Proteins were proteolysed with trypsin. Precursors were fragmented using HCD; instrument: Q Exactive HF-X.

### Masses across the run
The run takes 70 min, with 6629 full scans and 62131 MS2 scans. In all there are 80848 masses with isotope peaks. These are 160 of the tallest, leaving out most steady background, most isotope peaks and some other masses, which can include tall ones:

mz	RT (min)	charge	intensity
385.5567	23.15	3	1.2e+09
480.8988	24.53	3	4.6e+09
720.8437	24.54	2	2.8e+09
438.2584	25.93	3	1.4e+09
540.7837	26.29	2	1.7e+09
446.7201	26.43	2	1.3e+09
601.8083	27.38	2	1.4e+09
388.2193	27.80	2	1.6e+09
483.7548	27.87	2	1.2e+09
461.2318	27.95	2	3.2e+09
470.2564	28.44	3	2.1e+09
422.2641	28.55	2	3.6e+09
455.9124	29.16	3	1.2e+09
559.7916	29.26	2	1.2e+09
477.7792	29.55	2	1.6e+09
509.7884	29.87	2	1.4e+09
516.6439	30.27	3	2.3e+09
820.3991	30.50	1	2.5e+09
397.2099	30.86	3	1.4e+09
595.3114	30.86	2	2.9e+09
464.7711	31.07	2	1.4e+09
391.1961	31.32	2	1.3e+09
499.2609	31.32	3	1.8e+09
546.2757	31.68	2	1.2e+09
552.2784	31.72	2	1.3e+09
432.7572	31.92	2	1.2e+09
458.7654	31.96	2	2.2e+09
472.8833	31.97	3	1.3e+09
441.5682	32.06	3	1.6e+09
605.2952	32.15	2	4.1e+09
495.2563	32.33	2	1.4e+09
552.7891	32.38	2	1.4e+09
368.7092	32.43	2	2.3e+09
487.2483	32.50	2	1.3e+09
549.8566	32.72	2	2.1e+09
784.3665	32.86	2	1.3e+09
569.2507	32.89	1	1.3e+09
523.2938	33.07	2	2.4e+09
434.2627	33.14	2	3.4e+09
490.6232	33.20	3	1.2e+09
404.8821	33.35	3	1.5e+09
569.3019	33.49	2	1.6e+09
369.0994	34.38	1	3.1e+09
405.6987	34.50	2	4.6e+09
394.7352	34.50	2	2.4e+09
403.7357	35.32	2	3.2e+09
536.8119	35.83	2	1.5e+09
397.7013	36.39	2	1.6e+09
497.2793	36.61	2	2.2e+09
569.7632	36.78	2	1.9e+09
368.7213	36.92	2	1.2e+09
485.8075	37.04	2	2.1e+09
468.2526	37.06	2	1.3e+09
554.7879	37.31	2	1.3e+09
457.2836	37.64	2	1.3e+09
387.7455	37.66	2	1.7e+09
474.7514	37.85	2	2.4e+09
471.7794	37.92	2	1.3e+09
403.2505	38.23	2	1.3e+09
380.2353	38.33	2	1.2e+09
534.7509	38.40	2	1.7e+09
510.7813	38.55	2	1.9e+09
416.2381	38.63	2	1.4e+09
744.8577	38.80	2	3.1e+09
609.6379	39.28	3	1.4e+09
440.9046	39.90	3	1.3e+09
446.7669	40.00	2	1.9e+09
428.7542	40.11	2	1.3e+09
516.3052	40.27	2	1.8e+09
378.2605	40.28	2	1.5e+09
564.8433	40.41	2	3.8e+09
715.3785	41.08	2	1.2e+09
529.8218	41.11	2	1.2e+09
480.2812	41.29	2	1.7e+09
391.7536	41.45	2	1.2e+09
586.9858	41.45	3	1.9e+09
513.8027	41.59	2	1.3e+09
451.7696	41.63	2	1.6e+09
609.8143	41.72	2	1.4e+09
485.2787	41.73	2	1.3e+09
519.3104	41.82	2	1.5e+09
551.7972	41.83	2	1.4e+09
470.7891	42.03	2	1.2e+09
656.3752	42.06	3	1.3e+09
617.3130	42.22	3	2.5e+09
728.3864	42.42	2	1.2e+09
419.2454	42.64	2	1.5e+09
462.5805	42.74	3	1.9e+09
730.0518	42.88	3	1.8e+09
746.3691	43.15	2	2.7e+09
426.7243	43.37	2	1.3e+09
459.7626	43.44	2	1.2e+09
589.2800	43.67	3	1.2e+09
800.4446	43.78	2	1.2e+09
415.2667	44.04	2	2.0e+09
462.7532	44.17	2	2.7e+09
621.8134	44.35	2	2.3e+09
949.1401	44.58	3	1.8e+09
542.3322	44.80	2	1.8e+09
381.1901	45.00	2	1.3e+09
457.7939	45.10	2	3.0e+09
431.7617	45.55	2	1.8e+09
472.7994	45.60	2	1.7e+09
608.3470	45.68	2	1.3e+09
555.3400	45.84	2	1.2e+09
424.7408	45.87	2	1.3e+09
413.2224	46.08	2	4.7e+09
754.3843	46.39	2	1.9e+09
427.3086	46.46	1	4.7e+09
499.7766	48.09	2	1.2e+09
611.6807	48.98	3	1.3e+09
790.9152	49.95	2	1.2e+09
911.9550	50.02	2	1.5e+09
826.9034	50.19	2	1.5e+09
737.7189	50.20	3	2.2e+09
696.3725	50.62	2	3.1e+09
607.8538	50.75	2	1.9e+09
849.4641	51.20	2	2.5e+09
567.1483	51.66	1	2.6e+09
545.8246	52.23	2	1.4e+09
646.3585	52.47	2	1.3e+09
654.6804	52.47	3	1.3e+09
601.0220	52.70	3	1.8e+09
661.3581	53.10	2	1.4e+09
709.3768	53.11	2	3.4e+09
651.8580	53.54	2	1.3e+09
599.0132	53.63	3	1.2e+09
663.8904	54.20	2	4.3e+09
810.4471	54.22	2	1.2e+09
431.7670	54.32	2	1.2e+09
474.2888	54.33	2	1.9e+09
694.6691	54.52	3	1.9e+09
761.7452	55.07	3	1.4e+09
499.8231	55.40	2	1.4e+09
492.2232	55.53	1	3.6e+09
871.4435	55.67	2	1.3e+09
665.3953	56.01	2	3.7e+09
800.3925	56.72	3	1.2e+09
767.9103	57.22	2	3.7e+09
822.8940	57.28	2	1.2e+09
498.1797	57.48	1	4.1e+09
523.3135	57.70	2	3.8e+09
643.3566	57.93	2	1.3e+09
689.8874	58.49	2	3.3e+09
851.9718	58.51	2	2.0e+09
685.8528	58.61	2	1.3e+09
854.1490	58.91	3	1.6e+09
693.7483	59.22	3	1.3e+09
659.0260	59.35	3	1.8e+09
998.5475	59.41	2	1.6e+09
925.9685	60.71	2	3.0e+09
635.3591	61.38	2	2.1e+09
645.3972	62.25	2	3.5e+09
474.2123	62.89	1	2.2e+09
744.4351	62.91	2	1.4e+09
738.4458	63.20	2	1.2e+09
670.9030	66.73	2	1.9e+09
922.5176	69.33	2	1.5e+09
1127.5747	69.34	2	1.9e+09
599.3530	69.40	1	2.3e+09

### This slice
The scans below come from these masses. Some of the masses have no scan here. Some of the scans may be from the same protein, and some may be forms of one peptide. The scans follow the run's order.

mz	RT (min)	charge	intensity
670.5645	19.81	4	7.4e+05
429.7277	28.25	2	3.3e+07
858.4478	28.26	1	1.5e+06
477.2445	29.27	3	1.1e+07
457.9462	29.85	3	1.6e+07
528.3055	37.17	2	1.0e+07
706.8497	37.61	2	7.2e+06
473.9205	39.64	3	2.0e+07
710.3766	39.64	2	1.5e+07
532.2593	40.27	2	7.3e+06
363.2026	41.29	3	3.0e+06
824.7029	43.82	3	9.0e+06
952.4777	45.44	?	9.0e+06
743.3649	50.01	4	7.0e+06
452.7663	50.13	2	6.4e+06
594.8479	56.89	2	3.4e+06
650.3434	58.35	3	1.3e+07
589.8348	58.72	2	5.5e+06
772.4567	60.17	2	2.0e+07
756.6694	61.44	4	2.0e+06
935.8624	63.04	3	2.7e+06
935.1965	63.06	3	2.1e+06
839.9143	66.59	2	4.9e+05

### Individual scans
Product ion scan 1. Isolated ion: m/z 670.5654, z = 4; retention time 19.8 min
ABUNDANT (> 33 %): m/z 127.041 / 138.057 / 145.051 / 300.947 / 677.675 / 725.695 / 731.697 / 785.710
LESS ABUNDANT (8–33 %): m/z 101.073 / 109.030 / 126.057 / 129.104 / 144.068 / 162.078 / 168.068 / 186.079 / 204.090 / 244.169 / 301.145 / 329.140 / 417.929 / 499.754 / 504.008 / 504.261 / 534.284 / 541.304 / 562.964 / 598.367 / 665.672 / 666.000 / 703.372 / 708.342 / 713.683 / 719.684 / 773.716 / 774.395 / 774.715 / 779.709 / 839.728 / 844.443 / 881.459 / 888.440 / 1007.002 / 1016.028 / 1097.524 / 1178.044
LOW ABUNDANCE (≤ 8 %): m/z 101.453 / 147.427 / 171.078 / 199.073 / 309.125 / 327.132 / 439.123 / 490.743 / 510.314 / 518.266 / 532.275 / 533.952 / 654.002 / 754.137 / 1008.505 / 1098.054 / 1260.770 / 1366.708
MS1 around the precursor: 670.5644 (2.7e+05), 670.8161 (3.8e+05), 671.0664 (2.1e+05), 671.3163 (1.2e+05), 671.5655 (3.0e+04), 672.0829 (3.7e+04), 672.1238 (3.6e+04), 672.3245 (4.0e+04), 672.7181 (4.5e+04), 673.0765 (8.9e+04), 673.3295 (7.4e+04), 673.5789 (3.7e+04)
Fragment ions: none
Proposed sequence: no reliable match

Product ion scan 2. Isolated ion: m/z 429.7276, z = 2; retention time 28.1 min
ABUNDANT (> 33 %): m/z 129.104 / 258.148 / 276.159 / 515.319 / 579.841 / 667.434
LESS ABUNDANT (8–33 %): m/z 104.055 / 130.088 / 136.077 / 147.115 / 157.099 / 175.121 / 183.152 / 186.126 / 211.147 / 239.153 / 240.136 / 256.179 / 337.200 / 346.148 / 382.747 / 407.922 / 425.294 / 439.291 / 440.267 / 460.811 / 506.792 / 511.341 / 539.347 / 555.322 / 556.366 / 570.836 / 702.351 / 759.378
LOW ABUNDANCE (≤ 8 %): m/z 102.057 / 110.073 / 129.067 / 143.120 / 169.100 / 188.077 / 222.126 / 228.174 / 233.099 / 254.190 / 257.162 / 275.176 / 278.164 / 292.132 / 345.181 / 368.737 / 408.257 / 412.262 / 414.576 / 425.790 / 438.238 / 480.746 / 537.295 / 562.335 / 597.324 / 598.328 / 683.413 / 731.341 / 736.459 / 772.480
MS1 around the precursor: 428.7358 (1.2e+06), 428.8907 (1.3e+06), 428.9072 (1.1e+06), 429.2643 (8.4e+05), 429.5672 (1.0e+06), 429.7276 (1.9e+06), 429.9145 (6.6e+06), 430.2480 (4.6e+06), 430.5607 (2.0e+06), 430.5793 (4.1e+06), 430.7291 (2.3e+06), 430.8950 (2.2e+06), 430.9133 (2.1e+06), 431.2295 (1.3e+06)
Fragment ions: 129.10: a2+ | 258.15: y2-NH3+ | 759.38: y6+ | 147.12: y1+ | 136.08: imm. Y | 130.09: y1-NH3+ | 157.10: b2+ | 702.35: y5+ | 438.24: y3+ | 275.18: y2+ | 257.16: y2-H2O+
Proposed sequence: VGYTYQK
Match probability: 0.95
Other contenders: nothing close
Source protein: Energy-coupling factor transporter ATP-binding protein EcfA2 (RAK27_12345, A0AAW9JVX3)

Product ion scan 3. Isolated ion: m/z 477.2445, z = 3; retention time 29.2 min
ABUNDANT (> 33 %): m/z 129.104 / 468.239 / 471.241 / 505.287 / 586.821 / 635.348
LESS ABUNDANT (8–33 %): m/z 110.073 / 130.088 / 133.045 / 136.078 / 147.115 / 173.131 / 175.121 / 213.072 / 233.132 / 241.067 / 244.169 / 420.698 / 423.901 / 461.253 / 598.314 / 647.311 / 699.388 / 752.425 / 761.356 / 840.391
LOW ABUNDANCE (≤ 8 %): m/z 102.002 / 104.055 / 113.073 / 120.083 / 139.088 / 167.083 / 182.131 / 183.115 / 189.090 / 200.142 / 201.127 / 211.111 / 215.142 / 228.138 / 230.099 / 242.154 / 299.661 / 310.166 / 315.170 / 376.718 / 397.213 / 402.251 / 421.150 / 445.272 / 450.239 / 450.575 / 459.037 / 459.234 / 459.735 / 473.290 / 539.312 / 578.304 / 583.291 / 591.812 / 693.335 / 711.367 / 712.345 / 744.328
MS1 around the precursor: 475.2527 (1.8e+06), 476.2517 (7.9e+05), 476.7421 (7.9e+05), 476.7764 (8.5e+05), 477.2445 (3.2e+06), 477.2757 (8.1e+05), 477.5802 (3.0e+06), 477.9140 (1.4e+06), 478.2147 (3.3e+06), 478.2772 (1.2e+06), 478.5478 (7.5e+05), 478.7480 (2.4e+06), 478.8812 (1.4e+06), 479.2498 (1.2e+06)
Fragment ions: 586.82: y10++ | 505.29: y9++ | 635.35: y11++ | 471.24: parent-H2O+++ | 136.08: imm. Y | 133.05: a1+ | 423.90: y11+++ | 175.12: y1+ | 699.39: y6+ | 473.29: y4+ | 228.14: internal-QV | 230.10: a2+ | 200.14: internal-QV-CO | 578.30: y10-NH3++ | 402.25: y3+
Proposed sequence: C(cam)PYGPRPEAQVR
Match probability: 0.99
Other contenders: nothing close
Source protein: Glutamate racemase (racE, A0AAW9K1Q4)

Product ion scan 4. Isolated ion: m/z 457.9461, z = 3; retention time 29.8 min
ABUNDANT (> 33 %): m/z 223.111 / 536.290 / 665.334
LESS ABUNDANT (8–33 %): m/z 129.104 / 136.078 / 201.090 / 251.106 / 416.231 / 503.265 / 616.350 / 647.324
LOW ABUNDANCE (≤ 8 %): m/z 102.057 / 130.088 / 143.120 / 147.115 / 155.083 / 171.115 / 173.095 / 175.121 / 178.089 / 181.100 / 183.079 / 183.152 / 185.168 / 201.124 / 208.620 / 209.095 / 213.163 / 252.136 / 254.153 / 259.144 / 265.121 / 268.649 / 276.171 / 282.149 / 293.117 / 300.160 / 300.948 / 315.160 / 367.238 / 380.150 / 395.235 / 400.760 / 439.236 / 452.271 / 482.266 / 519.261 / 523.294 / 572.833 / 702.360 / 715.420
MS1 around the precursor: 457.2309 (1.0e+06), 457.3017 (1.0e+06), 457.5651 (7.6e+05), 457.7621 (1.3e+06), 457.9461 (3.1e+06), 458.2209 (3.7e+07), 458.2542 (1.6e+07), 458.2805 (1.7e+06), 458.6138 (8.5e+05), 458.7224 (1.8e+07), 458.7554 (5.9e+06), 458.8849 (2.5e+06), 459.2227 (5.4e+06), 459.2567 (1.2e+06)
Fragment ions: 503.27: y4+ | 129.10: y1-H2O+ | 102.06: imm. E | 147.12: y1+ | 572.83: y10++ | 452.27: parent-NH3+++ | 523.29: y9++ | 130.09: y1-NH3+ | 252.14: y4++
Proposed sequence: KVVAETLKPMQK
Match probability: 0.90
Other contenders: nothing close
Source protein: Glutamate racemase (racE, A0AAW9K1Q4)

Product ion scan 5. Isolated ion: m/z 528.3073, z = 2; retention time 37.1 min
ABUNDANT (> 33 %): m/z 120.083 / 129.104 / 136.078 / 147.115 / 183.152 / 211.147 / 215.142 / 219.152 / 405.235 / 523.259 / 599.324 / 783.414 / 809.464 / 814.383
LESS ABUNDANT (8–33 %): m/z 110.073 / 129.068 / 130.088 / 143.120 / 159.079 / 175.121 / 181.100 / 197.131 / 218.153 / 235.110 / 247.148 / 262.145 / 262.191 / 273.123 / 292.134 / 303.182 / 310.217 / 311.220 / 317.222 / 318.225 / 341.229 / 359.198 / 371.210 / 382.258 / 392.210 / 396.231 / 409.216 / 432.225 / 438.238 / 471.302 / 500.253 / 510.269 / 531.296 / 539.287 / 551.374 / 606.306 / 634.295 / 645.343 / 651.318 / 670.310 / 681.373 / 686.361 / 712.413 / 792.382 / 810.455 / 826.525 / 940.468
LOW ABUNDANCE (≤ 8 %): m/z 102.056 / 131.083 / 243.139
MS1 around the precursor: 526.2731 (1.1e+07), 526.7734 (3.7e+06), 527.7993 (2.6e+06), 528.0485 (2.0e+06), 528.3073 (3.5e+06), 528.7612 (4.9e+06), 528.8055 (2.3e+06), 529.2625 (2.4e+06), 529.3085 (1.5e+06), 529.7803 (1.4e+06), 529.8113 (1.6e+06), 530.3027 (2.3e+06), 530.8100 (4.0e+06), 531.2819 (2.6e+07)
Fragment ions: 405.24: y7++ | 129.10: y1-H2O+ | 219.15: a2+ | 809.46: y7+ | 120.08: imm. F | 599.32: y5+ | 147.12: y1+ | 130.09: y1-NH3+ | 110.07: imm. H | 247.15: b2+ | 310.22: internal-VPI | 712.41: y6+ | 396.23: y7-H2O++ | 500.25: y4+ | 371.21: y3+ | 102.06: imm. E
Proposed sequence: FVPIVESHK
Match probability: 0.98
Other contenders: nothing close
Source protein: Glutamate racemase (racE, A0AAW9K1Q4)
Looks chimeric with: EIYQNFDK (2+, m/z 528.76): 243.14: b2+ | 262.15: y2+ | 409.22: y3+ | 523.26: y4+ | 651.32: y5+ | 814.38: y6+

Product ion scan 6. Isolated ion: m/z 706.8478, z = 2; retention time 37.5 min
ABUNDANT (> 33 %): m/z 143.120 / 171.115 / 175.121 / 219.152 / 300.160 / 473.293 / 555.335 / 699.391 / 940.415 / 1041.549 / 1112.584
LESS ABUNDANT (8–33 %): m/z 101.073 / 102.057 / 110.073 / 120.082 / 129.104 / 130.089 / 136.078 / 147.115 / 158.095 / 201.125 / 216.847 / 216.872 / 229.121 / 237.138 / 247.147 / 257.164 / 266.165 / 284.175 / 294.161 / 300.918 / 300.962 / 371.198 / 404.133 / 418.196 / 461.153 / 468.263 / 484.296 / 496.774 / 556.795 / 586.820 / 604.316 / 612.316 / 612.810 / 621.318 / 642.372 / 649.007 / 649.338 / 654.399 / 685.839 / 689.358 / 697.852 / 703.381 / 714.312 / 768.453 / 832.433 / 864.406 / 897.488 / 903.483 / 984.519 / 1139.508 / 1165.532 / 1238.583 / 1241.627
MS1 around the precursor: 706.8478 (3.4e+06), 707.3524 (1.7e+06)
Against scan 3, the neutral mass is about 17.03 Da lighter. Recurring here: scan 3's y1+, y4+, y6+ and y10++.
Fragment ions: 175.12: y1+ | 699.39: y6+ | 473.29: y4+ | 940.42: b8+ | 136.08: imm. Y | 1139.51: b10+ | 102.06: imm. E | 1238.58: b11+ | 257.16: y2-NH3+ | 496.77: y9-NH3++ | 714.31: b6+ | 697.85: parent-H2O++ | 468.26: y8-NH3++ | 586.82: y10++ | 101.07: imm. Q | 461.15: b4+ | 158.10: y1-NH3+ | 404.13: b3+
Proposed sequence: C(pyrocam)PYGPRPEAQVR
Match probability: 0.75
Other contenders: nothing close
Source protein: Glutamate racemase (racE, A0AAW9K1Q4), if the peptide is right

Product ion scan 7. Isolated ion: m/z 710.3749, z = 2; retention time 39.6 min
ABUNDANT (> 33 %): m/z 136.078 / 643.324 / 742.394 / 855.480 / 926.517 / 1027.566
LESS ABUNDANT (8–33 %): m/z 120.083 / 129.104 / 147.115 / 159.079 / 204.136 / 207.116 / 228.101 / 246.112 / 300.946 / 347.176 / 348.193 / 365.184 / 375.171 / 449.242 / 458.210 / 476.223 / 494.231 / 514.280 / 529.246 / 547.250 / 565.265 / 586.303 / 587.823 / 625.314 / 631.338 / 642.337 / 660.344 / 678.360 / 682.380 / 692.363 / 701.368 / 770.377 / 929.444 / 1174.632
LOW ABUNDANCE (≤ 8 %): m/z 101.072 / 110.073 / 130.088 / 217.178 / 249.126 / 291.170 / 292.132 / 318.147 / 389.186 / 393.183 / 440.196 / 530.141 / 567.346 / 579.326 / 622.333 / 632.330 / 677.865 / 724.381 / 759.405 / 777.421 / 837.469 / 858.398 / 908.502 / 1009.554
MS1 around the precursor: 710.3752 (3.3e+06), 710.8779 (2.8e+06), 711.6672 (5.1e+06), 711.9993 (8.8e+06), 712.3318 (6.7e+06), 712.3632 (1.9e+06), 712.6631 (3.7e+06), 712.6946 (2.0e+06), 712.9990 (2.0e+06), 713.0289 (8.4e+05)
Fragment ions: 643.32: y7+ | 742.39: y8+ | 926.52: y10+ | 855.48: y9+ | 1027.57: y11+ | 246.11: b3+ | 449.24: y5+ | 120.08: imm. F | 129.10: y1-H2O+ | 701.37: parent-H2O++ | 228.10: b3-H2O+ | 586.30: y6+ | 159.08: b2+ | 660.34: b7-H2O+ | 375.17: b4-H2O+ | 147.12: y1+ | 678.36: b7+ | 348.19: y4+ | 476.22: b5-H2O+ | 631.34: y13++ | 625.31: y7-H2O+ | 587.82: y12++ | 494.23: b5+ | 365.18: a4+ | 204.14: y2+ | 1174.63: y12+ | 565.27: b6+ | 908.50: y10-H2O+ | 1009.55: y11-H2O+ | 777.42: b8+ | 130.09: y1-NH3+ | 249.13: internal-FT | 393.18: b4+ | 837.47: y9-H2O+ | 724.38: y8-H2O+ | 759.41: b8-H2O+ | 110.07: imm. H | 622.33: y13-H2O++ | 292.13: internal-GSF | 291.17: y3+
Proposed sequence: TGSFTALVGHTGSGK
Match probability: 0.99
Other contenders: nothing close
Source protein: Energy-coupling factor transporter ATP-binding protein EcfA2 (RAK27_12345, A0AAW9JVX3)

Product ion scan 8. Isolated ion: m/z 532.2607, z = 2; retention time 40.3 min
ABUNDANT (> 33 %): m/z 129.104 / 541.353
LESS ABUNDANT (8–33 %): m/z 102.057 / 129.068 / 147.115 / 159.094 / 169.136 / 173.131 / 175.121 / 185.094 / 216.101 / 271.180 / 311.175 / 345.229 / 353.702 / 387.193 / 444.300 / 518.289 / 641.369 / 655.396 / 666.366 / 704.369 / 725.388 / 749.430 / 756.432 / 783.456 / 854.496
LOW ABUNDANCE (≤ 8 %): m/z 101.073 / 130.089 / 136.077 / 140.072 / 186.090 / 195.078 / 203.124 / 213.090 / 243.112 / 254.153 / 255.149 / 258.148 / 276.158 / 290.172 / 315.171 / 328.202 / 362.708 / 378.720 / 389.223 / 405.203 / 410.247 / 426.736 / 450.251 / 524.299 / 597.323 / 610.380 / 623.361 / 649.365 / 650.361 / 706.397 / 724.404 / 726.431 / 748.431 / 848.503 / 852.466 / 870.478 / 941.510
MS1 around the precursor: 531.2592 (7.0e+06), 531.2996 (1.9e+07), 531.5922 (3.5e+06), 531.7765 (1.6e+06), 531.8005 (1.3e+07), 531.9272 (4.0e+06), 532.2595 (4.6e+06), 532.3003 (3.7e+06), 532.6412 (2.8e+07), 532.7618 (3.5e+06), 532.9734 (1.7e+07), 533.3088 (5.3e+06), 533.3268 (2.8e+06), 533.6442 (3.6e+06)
Fragment ions: 129.10: y1-H2O+ | 159.09: imm. W | 518.29: y4+ | 387.19: y3-H2O+ | 102.06: a1+ | 147.12: y1+ | 704.37: y5+ | 276.16: y2+ | 213.09: b2-H2O+ | 405.20: y3+ | 258.15: y2-H2O+ | 130.09: y1-NH3+
Proposed sequence: ETEWLEEK
Match probability: 0.90
Other contenders: nothing close
Source protein: Energy-coupling factor transporter ATP-binding protein EcfA2 (RAK27_12345, A0AAW9JVX3)
Looks chimeric with: EGLKNVTAGANPVGIR (3+, m/z 532.64): 175.12: y1+ | 345.23: y3+ | 444.30: y4+ | 541.35: y5+ | 641.37: b6+ | 655.40: y6+ | 726.43: y7+ | 783.46: y8+ | 854.50: y9+ | 870.48: b9+

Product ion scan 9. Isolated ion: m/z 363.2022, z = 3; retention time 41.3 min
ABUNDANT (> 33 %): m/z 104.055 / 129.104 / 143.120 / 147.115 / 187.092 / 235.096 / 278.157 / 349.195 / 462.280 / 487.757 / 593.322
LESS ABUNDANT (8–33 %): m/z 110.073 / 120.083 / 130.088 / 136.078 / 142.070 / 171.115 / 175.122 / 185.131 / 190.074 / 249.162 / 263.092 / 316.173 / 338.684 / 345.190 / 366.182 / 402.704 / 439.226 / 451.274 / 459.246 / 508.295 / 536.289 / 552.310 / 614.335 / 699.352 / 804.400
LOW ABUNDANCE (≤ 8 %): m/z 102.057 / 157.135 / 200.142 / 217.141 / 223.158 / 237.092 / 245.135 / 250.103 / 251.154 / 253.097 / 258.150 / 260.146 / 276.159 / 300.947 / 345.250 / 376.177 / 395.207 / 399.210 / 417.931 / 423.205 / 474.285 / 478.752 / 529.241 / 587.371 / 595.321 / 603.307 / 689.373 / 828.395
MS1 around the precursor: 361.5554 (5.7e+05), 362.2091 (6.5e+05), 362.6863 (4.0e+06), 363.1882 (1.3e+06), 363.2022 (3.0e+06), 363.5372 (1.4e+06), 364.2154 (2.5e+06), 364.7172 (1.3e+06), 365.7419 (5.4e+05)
Fragment ions: 147.12: y1+ | 487.76: y8++ | 129.10: y1-H2O+ | 143.12: a2+ | 130.09: y1-NH3+ | 110.07: imm. H | 136.08: imm. Y | 804.40: y6+ | 171.12: b2+ | 536.29: b5+ | 345.19: y5++ | 402.70: y6++ | 366.18: internal-LDH | 508.30: a5+ | 439.23: y3+ | 552.31: y4+ | 459.25: y7++ | 689.37: y5+ | 258.15: y2-H2O+ | 276.16: y2+ | 423.21: internal-GLDH | 478.75: y8-H2O++ | 102.06: imm. E
Proposed sequence: LGLDHLYEK
Match probability: 0.99
Other contenders: nothing close
Source protein: LacI family DNA-binding transcriptional regulator (RAK27_02820, A0AAW9JPS0)

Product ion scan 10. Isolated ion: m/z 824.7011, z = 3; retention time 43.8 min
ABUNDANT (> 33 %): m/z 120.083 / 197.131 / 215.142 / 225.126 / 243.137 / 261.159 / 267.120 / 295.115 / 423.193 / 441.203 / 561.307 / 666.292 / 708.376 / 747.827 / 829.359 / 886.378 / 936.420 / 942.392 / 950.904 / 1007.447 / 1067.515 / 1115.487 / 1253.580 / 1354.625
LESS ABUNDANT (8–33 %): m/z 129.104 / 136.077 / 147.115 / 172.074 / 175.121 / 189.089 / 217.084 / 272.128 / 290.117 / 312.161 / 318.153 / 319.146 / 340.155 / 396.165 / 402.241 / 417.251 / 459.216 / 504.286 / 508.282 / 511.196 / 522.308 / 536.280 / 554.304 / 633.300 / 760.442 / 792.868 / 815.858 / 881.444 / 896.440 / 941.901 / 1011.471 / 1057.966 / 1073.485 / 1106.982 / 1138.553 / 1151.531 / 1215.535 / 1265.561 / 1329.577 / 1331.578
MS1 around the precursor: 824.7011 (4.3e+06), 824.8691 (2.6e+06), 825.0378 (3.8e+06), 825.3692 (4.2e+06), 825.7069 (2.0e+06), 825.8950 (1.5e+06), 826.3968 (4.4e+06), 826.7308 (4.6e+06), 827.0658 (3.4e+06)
Fragment ions: 215.14: a2+ | 950.90: y15++ | 936.42: y7+ | 886.38: y14++ | 441.20: b4-H2O+ | 747.83: y12++ | 666.29: y11++ | 1115.49: y18++ | 829.36: y13++ | 942.39: y15-NH3++ | 225.13: b2-H2O+ | 243.14: b2+ | 1007.45: y16++ | 175.12: y1+ | 340.16: b3-H2O+ | 1057.97: y17++ | 941.90: y15-H2O++ | 459.22: b4+ | 1331.58: y11+ | 1106.98: y18-NH3++ | 217.08: internal-DT | 136.08: imm. Y | 1073.49: y8+ | 189.09: internal-DT-CO
Proposed sequence: ELDTLENYYGSNHPENEYER
Match probability: 0.99
Other contenders: nothing close
Source protein: Gamma-glutamylcyclotransferase family protein (RAK27_12555, A0AAW9K8B7)

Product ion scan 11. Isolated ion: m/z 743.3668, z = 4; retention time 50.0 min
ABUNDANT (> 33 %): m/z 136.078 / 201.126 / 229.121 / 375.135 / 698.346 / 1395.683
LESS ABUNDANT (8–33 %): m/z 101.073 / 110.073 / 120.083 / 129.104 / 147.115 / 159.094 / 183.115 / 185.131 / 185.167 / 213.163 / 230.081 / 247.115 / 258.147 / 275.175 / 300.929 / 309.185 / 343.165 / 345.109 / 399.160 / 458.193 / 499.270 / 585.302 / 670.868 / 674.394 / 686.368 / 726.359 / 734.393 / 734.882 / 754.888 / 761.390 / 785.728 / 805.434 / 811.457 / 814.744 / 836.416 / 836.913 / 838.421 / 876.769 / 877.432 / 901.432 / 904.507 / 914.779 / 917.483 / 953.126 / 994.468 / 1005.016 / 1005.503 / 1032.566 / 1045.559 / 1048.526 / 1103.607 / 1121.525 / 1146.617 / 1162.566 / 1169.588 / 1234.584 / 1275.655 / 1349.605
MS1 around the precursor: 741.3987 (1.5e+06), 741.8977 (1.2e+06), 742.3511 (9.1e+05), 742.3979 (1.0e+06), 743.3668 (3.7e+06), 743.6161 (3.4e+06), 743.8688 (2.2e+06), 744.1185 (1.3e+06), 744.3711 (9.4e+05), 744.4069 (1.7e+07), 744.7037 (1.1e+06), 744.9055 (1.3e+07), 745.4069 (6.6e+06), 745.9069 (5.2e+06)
Fragment ions: 698.35: y12++ | 229.12: b2+ | 201.13: a2+ | 1395.68: y12+ | 136.08: imm. Y | 129.10: y1-H2O+ | 147.12: y1+ | 674.39: y6+ | 499.27: y8++ | 120.08: imm. F | 230.08: internal-DN | 814.74: y21+++ | 953.13: y25+++ | 811.46: y7+ | 159.09: imm. W | 343.17: b3+ | 836.91: b15++ | 1005.02: y17++ | 838.42: y22+++ | 110.07: imm. H | 901.43: b16++ | 914.78: y24+++ | 754.89: y13++ | 345.11: internal-DND | 185.13: internal-AL | 585.30: y10++ | 1169.59: y10+ | 101.07: imm. Q | 836.42: y14++ | 275.18: y2+ | 258.15: y2-NH3+ | 876.77: y23+++ | 785.73: y20+++ | 458.19: b4+
Proposed sequence: IDNDASFAQHSLYLPEGDWHSQALQK
Match probability: 0.99
Other contenders: nothing close
Source protein: Gamma-glutamylcyclotransferase family protein (RAK27_12555, A0AAW9K8B7)

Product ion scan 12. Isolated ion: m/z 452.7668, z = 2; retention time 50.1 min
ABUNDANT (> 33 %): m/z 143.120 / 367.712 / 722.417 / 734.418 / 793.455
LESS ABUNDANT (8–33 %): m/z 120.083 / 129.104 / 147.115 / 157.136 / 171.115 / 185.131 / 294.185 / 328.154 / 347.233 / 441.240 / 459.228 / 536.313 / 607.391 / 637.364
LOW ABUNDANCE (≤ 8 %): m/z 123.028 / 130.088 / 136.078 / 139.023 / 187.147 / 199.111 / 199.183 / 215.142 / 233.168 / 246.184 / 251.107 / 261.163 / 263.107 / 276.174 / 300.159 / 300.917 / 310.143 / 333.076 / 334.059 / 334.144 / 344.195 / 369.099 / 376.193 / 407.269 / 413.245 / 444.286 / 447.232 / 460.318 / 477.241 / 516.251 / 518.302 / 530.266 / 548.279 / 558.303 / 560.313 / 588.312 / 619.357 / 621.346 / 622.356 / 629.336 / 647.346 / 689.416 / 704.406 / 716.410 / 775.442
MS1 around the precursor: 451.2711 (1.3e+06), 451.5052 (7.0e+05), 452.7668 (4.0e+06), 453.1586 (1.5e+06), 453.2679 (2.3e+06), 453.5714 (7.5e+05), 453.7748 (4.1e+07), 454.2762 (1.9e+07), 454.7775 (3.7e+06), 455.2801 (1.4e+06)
Fragment ions: 367.71: y6++ | 143.12: a2+ | 734.42: y6+ | 637.36: y5+ | 171.12: b2+ | 147.12: y1+ | 328.15: internal-PTE | 441.24: internal-LPTE | 129.10: y1-H2O+ | 120.08: imm. F | 536.31: y4+ | 294.19: y2+ | 130.09: y1-NH3+ | 199.11: internal-PT | 407.27: y3+ | 588.31: internal-PTEIF | 310.14: internal-PTE-H2O | 716.41: y6-H2O+ | 276.17: y2-H2O+ | 233.17: internal-IF-CO | 518.30: y4-H2O+ | 261.16: internal-IF | 619.36: y5-H2O+
Proposed sequence: GLPTEIFK
Match probability: 0.99
Other contenders: nothing close
Source protein: Energy-coupling factor transporter ATP-binding protein EcfA2 (RAK27_12345, A0AAW9JVX3)

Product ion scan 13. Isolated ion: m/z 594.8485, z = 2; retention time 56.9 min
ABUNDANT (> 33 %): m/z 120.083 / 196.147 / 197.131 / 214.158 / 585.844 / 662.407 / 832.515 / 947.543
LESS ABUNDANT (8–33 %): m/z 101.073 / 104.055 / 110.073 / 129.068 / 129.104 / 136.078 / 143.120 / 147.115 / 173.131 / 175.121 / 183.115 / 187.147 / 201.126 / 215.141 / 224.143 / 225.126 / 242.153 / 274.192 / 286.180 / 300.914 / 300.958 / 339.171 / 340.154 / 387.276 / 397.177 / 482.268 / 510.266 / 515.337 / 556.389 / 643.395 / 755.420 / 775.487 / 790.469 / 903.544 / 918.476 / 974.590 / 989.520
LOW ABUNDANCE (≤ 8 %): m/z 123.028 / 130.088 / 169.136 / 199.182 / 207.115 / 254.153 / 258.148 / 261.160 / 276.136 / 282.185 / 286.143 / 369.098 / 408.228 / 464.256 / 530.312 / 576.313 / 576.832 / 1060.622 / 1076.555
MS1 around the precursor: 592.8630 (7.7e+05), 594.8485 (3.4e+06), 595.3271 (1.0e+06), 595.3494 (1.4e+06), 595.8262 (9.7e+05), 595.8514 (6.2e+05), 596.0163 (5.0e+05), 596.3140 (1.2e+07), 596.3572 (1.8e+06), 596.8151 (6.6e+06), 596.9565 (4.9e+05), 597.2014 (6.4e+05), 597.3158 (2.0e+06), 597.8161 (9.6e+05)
Fragment ions: 662.41: y5+ | 947.54: y8+ | 585.84: parent-H2O++ | 214.16: a2+ | 120.08: imm. F | 832.52: y7+ | 397.18: b4-NH3+ | 175.12: y1+ | 515.34: y4+ | 225.13: b2-NH3+ | 224.14: b2-H2O+ | 387.28: y3+ | 101.07: a1+ | 775.49: y6+ | 274.19: y2+ | 339.17: b3-H2O+ | 242.15: b2+ | 340.15: b3-NH3+ | 510.27: b5-NH3+ | 286.14: internal-IDG | 1060.62: y9+ | 276.14: internal-FQ
Proposed sequence: QIDGIFQIVR
Match probability: 0.99
Other contenders: nothing close
Source protein: LacI family DNA-binding transcriptional regulator (RAK27_02820, A0AAW9JPS0)
Looks chimeric with: TIALFINQIR (2+, m/z 594.87): 215.14: b2+ | 286.18: b3+ | 530.31: y4+ | 643.40: y5+ | 790.47: y6+ | 974.59: y8+

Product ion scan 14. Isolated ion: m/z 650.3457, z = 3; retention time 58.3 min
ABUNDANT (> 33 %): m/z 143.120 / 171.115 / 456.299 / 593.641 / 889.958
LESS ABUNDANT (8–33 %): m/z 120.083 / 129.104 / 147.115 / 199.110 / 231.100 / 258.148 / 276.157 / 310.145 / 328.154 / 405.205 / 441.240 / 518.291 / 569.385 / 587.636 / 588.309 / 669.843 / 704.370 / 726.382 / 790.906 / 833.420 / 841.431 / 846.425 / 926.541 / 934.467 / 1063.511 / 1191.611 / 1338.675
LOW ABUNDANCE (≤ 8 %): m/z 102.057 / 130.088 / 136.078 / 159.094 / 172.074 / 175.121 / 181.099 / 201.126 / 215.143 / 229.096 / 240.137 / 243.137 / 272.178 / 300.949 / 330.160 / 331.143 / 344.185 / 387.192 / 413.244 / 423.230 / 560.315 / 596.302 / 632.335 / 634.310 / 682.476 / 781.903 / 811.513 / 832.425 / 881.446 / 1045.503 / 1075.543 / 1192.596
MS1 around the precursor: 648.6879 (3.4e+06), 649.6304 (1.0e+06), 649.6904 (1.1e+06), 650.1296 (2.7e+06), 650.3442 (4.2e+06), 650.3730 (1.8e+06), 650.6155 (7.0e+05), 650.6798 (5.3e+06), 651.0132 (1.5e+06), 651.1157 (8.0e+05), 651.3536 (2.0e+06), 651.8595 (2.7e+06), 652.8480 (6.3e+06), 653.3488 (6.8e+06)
Compared with scan 8, the neutral mass is about 885.51 Da heavier. The peaks in common include that scan's y1+, y2+, y3+, y4+ and y5+.
Fragment ions: 143.12: a2+ | 593.64: y14+++ | 889.96: y14++ | 171.12: b2+ | 841.43: y13++ | 129.10: y1-H2O+ | 790.91: y12++ | 328.15: internal-PTE | 199.11: internal-PT | 1063.51: y8+ | 276.16: y2+ | 704.37: y5+ | 441.24: internal-LPTE | 934.47: y7+ | 120.08: imm. F | 258.15: y2-H2O+ | 147.12: y1+ | 310.15: internal-PTE-H2O | 588.31: internal-PTEIF | 518.29: y4+ | 1338.68: y10+ | 669.84: y10++ | 726.38: y11++ | 1191.61: y9+ | 231.10: internal-TE | 405.21: y3+ | 833.42: y6+ | 215.14: internal-EI-CO | 387.19: y3-H2O+ | 159.09: imm. W | 781.90: y12-H2O++ | 130.09: y1-NH3+ | 181.10: internal-PT-H2O | 881.45: y14-NH3++ | 243.14: internal-EI | 344.19: internal-TEI | 102.06: imm. E | 596.30: y9++ | 832.43: y13-H2O++ | 1045.50: y8-H2O+
Proposed sequence: GLPTEIFKETEWLEEK
Match probability: 0.99
Other contenders: nothing close
Source protein: Energy-coupling factor transporter ATP-binding protein EcfA2 (RAK27_12345, A0AAW9JVX3)

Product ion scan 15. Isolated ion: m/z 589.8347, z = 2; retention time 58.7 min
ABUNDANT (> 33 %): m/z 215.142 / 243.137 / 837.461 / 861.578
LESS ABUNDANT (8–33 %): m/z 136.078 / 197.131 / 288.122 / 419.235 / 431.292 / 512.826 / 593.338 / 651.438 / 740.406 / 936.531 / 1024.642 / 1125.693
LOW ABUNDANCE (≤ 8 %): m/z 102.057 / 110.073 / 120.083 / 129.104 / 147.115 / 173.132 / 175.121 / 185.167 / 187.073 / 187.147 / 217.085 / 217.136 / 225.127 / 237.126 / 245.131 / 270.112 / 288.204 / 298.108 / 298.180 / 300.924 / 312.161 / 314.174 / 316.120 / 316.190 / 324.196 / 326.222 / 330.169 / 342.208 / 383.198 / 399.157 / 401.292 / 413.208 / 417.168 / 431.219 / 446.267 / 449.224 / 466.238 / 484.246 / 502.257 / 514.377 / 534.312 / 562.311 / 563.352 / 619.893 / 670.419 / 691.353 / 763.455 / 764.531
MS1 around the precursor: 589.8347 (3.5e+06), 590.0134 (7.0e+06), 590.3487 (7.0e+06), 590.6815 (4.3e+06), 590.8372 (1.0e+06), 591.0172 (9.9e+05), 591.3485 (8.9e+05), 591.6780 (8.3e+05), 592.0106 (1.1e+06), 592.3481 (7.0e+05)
Fragment ions: 215.14: a2+ | 243.14: b2+ | 837.46: y7+ | 419.24: y7++ | 593.34: y5+ | 197.13: internal-VP | 936.53: y8+ | 740.41: y6+ | 446.27: y4+ | 449.22: internal-PFFG | 225.13: b2-H2O+ | 217.14: internal-PF-CO | 102.06: a1+ | 120.08: imm. F | 129.10: y1-H2O+ | 562.31: internal-PFFGI | 245.13: internal-PF | 691.35: internal-PFFGIE | 147.12: y1+ | 342.21: b3+ | 324.20: b3-H2O+
Proposed sequence: EIVPFFGIEK
Match probability: 0.99
Other contenders: nothing close
Source protein: LacI family DNA-binding transcriptional regulator (RAK27_02820, A0AAW9JPS0)
Looks chimeric with: IEADTLTYPIHIIIR (3+, m/z 590.01): 175.12: y1+ | 288.20: y2+ | 314.17: b3+ | 401.29: y3+ | 514.38: y4+ | 651.44: y5+ | 861.58: y7+ | 1024.64: y8+ | 1125.69: y9+

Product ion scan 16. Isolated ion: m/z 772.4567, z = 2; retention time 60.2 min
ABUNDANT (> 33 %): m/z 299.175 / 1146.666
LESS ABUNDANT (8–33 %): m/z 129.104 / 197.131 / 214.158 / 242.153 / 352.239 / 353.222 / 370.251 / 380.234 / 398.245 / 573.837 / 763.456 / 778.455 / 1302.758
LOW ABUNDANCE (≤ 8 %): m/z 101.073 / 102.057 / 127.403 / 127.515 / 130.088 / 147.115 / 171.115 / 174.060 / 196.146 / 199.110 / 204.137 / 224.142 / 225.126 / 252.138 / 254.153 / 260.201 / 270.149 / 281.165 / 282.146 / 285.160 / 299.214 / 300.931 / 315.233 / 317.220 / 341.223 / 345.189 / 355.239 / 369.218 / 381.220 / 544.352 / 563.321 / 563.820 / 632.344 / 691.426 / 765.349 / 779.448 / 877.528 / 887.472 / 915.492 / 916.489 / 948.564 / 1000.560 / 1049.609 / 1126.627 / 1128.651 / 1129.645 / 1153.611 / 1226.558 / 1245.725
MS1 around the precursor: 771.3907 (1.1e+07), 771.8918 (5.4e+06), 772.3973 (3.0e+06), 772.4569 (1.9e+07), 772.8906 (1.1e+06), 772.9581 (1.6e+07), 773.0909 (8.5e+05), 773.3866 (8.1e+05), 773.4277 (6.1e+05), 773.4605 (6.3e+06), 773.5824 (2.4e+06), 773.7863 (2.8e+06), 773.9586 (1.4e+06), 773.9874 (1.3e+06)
Fragment ions: 1146.67: y11+ | 299.18: b3+ | 242.15: b2+ | 380.23: b4-H2O+ | 214.16: a2+ | 398.25: b4+ | 129.10: y1-H2O+ | 778.46: y7+ | 573.84: y11++ | 370.25: a4+ | 763.46: parent-H2O++ | 1302.76: y13+ | 197.13: internal-VP | 281.17: b3-H2O+ | 948.56: y9+ | 877.53: y8+ | 147.12: y1+ | 225.13: b2-NH3+ | 224.14: b2-H2O+ | 544.35: y5+ | 1049.61: y10+ | 381.22: b4-NH3+ | 1129.65: y11-NH3+ | 691.43: y6+ | 101.07: a1+ | 369.22: internal-VPTA | 282.15: b3-NH3+ | 1128.65: y11-H2O+ | 199.11: internal-PT | 270.15: internal-PTA | 171.12: internal-LG | 341.22: internal-NLL | 1000.56: b10+ | 254.15: internal-GVP | 252.14: internal-PTA-H2O | 130.09: y1-NH3+ | 285.16: internal-GNL | 260.20: y2+ | 1153.61: b12-H2O+ | 1245.73: y12+
Proposed sequence: QLGVPTAVSFGNLLK
Match probability: 0.99
Other contenders: nothing close
Source protein: Energy-coupling factor transporter ATP-binding protein EcfA2 (RAK27_12345, A0AAW9JVX3)

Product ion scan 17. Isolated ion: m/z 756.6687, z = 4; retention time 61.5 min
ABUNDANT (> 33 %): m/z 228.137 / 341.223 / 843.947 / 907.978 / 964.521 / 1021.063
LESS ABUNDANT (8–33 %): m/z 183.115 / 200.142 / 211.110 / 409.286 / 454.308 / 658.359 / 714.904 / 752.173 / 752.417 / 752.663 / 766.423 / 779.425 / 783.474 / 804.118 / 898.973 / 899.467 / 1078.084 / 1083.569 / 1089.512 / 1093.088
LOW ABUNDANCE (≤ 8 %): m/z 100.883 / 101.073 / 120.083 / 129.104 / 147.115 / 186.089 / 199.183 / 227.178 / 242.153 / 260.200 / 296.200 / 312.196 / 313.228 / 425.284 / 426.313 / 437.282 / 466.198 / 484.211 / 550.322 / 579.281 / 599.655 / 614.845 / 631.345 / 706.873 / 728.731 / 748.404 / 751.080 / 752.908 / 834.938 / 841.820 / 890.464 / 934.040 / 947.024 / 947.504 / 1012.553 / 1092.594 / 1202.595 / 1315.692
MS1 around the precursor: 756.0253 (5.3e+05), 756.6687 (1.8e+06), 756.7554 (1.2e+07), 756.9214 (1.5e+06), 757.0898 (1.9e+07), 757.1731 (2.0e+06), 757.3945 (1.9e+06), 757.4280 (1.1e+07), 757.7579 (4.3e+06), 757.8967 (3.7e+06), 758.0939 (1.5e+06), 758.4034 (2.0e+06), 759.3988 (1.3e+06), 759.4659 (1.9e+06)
Fragment ions: 752.42: parent-NH3++++ | 752.66: parent-NH3++++ iso1 | 752.17: parent-H2O++++ | 766.42: y20+++ | 783.47: y14++ | 804.12: y21+++ | 1093.09: y19++ iso1 | 728.73: y19+++ | 484.21: b5-NH3+ | 752.91: parent-NH3++++ iso2 | 147.12: y1+ | 841.82: y22+++ | 1092.59: y19++ | 834.94: b15++ | 129.10: y1-H2O+ | 101.07: a1+ | 186.09: b2+
Proposed sequence: QGVDTLILGC(cam)THYPLLRPIIQNVMGSK
Match probability: 0.90
Other contenders: nothing close
Source protein: Glutamate racemase (racE, A0AAW9K1Q4)

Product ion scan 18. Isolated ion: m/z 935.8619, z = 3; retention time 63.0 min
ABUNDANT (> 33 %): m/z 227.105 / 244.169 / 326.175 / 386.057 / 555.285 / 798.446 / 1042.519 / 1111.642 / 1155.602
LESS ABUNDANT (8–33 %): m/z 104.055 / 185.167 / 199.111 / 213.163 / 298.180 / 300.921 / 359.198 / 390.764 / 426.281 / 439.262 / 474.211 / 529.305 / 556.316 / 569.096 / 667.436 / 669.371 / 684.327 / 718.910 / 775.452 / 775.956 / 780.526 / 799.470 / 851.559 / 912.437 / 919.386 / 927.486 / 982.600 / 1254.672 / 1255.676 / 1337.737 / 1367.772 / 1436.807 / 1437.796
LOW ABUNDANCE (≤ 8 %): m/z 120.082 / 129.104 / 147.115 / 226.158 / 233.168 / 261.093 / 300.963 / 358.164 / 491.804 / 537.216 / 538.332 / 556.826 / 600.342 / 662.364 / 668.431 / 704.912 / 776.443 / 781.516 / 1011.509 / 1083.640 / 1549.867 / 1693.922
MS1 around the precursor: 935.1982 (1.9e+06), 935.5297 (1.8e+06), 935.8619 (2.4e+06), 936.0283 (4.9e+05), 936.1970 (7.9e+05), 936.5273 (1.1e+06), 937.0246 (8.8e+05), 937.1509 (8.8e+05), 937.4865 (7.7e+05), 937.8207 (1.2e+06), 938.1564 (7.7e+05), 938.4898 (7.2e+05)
Fragment ions: 1111.64: b11+ | 1042.52: y10+ | 244.17: y2+ | 798.45: y8+ | 227.11: internal-EP | 326.18: internal-LDP | 555.29: internal-PTAGLD | 1155.60: y11+ | 851.56: b9+ | 426.28: b9++ | 982.60: b10+ | 667.44: b7+ | 1255.68: y12+ iso1 | 1254.67: y12+ | 927.49: y9+ | 780.53: b8+ | 390.76: b8++ | 529.31: y5+ | 359.20: y3+ | 213.16: internal-VL | 185.17: internal-VL-CO | 199.11: internal-PT | 104.06: imm. M | 261.09: internal-ME | 600.34: y6+ | 776.44: b15++ | 129.10: y1-H2O+ | 358.16: internal-LDE | 120.08: b2-NH3++ | 147.12: y1+ | 226.16: y2-H2O+ | 491.80: b10++
Proposed sequence: RVAIAGVLAMEP(ox)DVLVLDEPTAGLDPK
Match probability: 0.85
Other contenders: nothing close
Source protein: a variant or close relative of Energy-coupling factor transporter ATP-binding protein EcfA2 (RAK27_12345, A0AAW9JVX3)

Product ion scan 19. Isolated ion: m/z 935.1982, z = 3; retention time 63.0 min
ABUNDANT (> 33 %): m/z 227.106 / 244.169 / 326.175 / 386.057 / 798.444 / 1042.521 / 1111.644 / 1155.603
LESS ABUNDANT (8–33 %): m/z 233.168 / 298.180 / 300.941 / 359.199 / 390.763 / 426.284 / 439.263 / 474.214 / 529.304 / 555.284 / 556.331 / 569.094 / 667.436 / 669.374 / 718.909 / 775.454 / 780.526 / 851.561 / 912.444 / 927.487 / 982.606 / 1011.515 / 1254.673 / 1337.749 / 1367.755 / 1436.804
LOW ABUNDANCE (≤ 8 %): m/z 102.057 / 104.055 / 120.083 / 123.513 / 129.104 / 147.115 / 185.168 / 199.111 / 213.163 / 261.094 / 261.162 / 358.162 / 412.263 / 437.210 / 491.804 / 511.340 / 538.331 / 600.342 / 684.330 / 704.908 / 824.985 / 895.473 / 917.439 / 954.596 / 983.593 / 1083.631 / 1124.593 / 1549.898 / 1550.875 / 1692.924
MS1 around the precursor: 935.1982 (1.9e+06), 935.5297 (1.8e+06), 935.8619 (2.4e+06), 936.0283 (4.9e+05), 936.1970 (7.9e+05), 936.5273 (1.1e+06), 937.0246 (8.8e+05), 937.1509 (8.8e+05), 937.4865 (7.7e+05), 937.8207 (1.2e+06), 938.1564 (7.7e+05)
Fragment ions: 1111.64: b11+ | 1042.52: y10+ | 798.44: y8+ | 244.17: y2+ | 1155.60: y11+ | 326.18: internal-PEV | 227.11: internal-EP | 555.28: internal-PTAGLD | 718.91: b14++ | 851.56: b9+ | 669.37: b13++ | 667.44: b7+ | 1254.67: y12+ | 982.61: b10+ | 927.49: y9+ | 556.33: b11++ | 426.28: b9++ | 775.45: b15++ | 1337.75: b13+ | 439.26: internal-PEVL | 780.53: b8+ | 1436.80: b14+ | 1367.76: y13+ | 359.20: y3+ | 390.76: b8++ | 529.30: y5+ | 1549.90: b15+ | 538.33: internal-PEVLV | 261.09: internal-ME | 213.16: internal-VL | 199.11: internal-PT | 104.06: imm. M | 185.17: internal-VL-CO | 129.10: y1-H2O+ | 491.80: b10++ | 147.12: y1+ | 600.34: y6+ | 120.08: b2-NH3++ | 102.06: imm. E | 824.99: b16++ | 1692.92: y16+ | 511.34: b5+
Proposed sequence: RVAIAGVLAMEPEVLVLDEPTAGLDPK
Match probability: 0.99
Other contenders: nothing close
Source protein: Energy-coupling factor transporter ATP-binding protein EcfA2 (RAK27_12345, A0AAW9JVX3)

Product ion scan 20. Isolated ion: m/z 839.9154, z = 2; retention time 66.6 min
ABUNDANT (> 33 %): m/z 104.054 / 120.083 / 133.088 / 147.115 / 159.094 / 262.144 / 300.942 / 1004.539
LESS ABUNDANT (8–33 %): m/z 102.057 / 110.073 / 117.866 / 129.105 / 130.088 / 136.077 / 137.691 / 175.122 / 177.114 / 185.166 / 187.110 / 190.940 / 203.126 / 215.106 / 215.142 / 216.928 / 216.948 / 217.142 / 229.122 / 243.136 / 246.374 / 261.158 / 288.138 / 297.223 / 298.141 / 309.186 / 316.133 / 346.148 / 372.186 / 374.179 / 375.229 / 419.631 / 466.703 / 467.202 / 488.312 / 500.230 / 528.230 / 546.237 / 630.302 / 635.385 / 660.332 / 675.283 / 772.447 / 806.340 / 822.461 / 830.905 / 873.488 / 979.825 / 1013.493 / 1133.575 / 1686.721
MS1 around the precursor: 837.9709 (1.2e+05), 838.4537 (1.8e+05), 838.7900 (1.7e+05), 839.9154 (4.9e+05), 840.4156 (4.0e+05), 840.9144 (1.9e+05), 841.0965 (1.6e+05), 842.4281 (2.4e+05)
Fragment ions: 159.09: imm. W | 104.05: imm. M | 262.14: y2+ | 147.12: y1+ | 120.08: imm. F | 1004.54: y8+ | 1133.58: y9+ | 873.49: y7+ | 129.11: y1-H2O+ | 528.23: b4-H2O+ | 316.13: internal-WE | 102.06: imm. E | 660.33: y10++ | 772.45: y6+ | 488.31: y4+ | 830.91: parent-H2O++ | 375.23: y3+ | 130.09: y1-NH3+ | 675.28: b5+ | 546.24: b4+ | 288.14: internal-TW | 806.34: b6+ | 635.39: y5+ | 110.07: imm. H | 229.12: internal-LD
Proposed sequence: (pyro)-QFTWEMTHFLLDK
Match probability: 0.99
Other contenders: nothing close
Source protein: Glutamate racemase (racE, A0AAW9K1Q4)

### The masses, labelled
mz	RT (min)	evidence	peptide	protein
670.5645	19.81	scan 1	unlabelled	-
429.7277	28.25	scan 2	VGYTYQK	Energy-coupling factor transporter ATP-binding protein EcfA2 (A0AAW9JVX3)
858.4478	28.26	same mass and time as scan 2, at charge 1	VGYTYQK	Energy-coupling factor transporter ATP-binding protein EcfA2 (A0AAW9JVX3)
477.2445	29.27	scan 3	C(cam)PYGPRPEAQVR	racE
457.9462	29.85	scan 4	KVVAETLKPMQK	racE
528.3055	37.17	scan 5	FVPIVESHK	racE
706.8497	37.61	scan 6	C(pyrocam)PYGPRPEAQVR (uncertain)	racE, if the peptide is right
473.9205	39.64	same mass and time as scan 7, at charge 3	TGSFTALVGHTGSGK	Energy-coupling factor transporter ATP-binding protein EcfA2 (A0AAW9JVX3)
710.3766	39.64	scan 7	TGSFTALVGHTGSGK	Energy-coupling factor transporter ATP-binding protein EcfA2 (A0AAW9JVX3)
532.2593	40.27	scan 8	ETEWLEEK	Energy-coupling factor transporter ATP-binding protein EcfA2 (A0AAW9JVX3)
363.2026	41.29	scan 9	LGLDHLYEK	LacI family DNA-binding transcriptional regulator (A0AAW9JPS0)
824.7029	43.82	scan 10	ELDTLENYYGSNHPENEYER	Gamma-glutamylcyclotransferase family protein (A0AAW9K8B7)
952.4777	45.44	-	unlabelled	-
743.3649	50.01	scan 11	IDNDASFAQHSLYLPEGDWHSQALQK	Gamma-glutamylcyclotransferase family protein (A0AAW9K8B7)
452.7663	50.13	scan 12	GLPTEIFK	Energy-coupling factor transporter ATP-binding protein EcfA2 (A0AAW9JVX3)
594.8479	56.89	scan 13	QIDGIFQIVR	LacI family DNA-binding transcriptional regulator (A0AAW9JPS0)
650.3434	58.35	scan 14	GLPTEIFKETEWLEEK	Energy-coupling factor transporter ATP-binding protein EcfA2 (A0AAW9JVX3)
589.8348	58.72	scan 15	EIVPFFGIEK	LacI family DNA-binding transcriptional regulator (A0AAW9JPS0)
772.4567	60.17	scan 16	QLGVPTAVSFGNLLK	Energy-coupling factor transporter ATP-binding protein EcfA2 (A0AAW9JVX3)
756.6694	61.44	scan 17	QGVDTLILGC(cam)THYPLLRPIIQNVMGSK	racE
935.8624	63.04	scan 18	RVAIAGVLAMEP(ox)DVLVLDEPTAGLDPK	a variant or close relative of Energy-coupling factor transporter ATP-binding protein EcfA2 (A0AAW9JVX3)
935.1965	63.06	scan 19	RVAIAGVLAMEPEVLVLDEPTAGLDPK	Energy-coupling factor transporter ATP-binding protein EcfA2 (A0AAW9JVX3)
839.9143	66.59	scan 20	(pyro)-QFTWEMTHFLLDK	racE

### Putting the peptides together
- Scans 2, 7, 8, 12, 14, 16, 18 and 19: 8 peptides of Energy-coupling factor transporter ATP-binding protein EcfA2 (RAK27_12345, A0AAW9JVX3) or of its close relatives.
- Scans 3, 4, 5, 17 and 20: 5 peptides of Glutamate racemase (racE, A0AAW9K1Q4). These scans cover residues 40-64, 147-155 and 163-201 of its 270 residues. Scan 6 may belong here too.
- Scans 9, 13 and 15: 3 peptides of LacI family DNA-binding transcriptional regulator (RAK27_02820, A0AAW9JPS0). These scans cover residues 114-123, 163-171 and 175-184 of its 322 residues.
- Scans 10 and 11: 2 peptides of Gamma-glutamylcyclotransferase family protein (RAK27_12555, A0AAW9K8B7). These scans cover residues 77-96 and 124-149 of its 151 residues.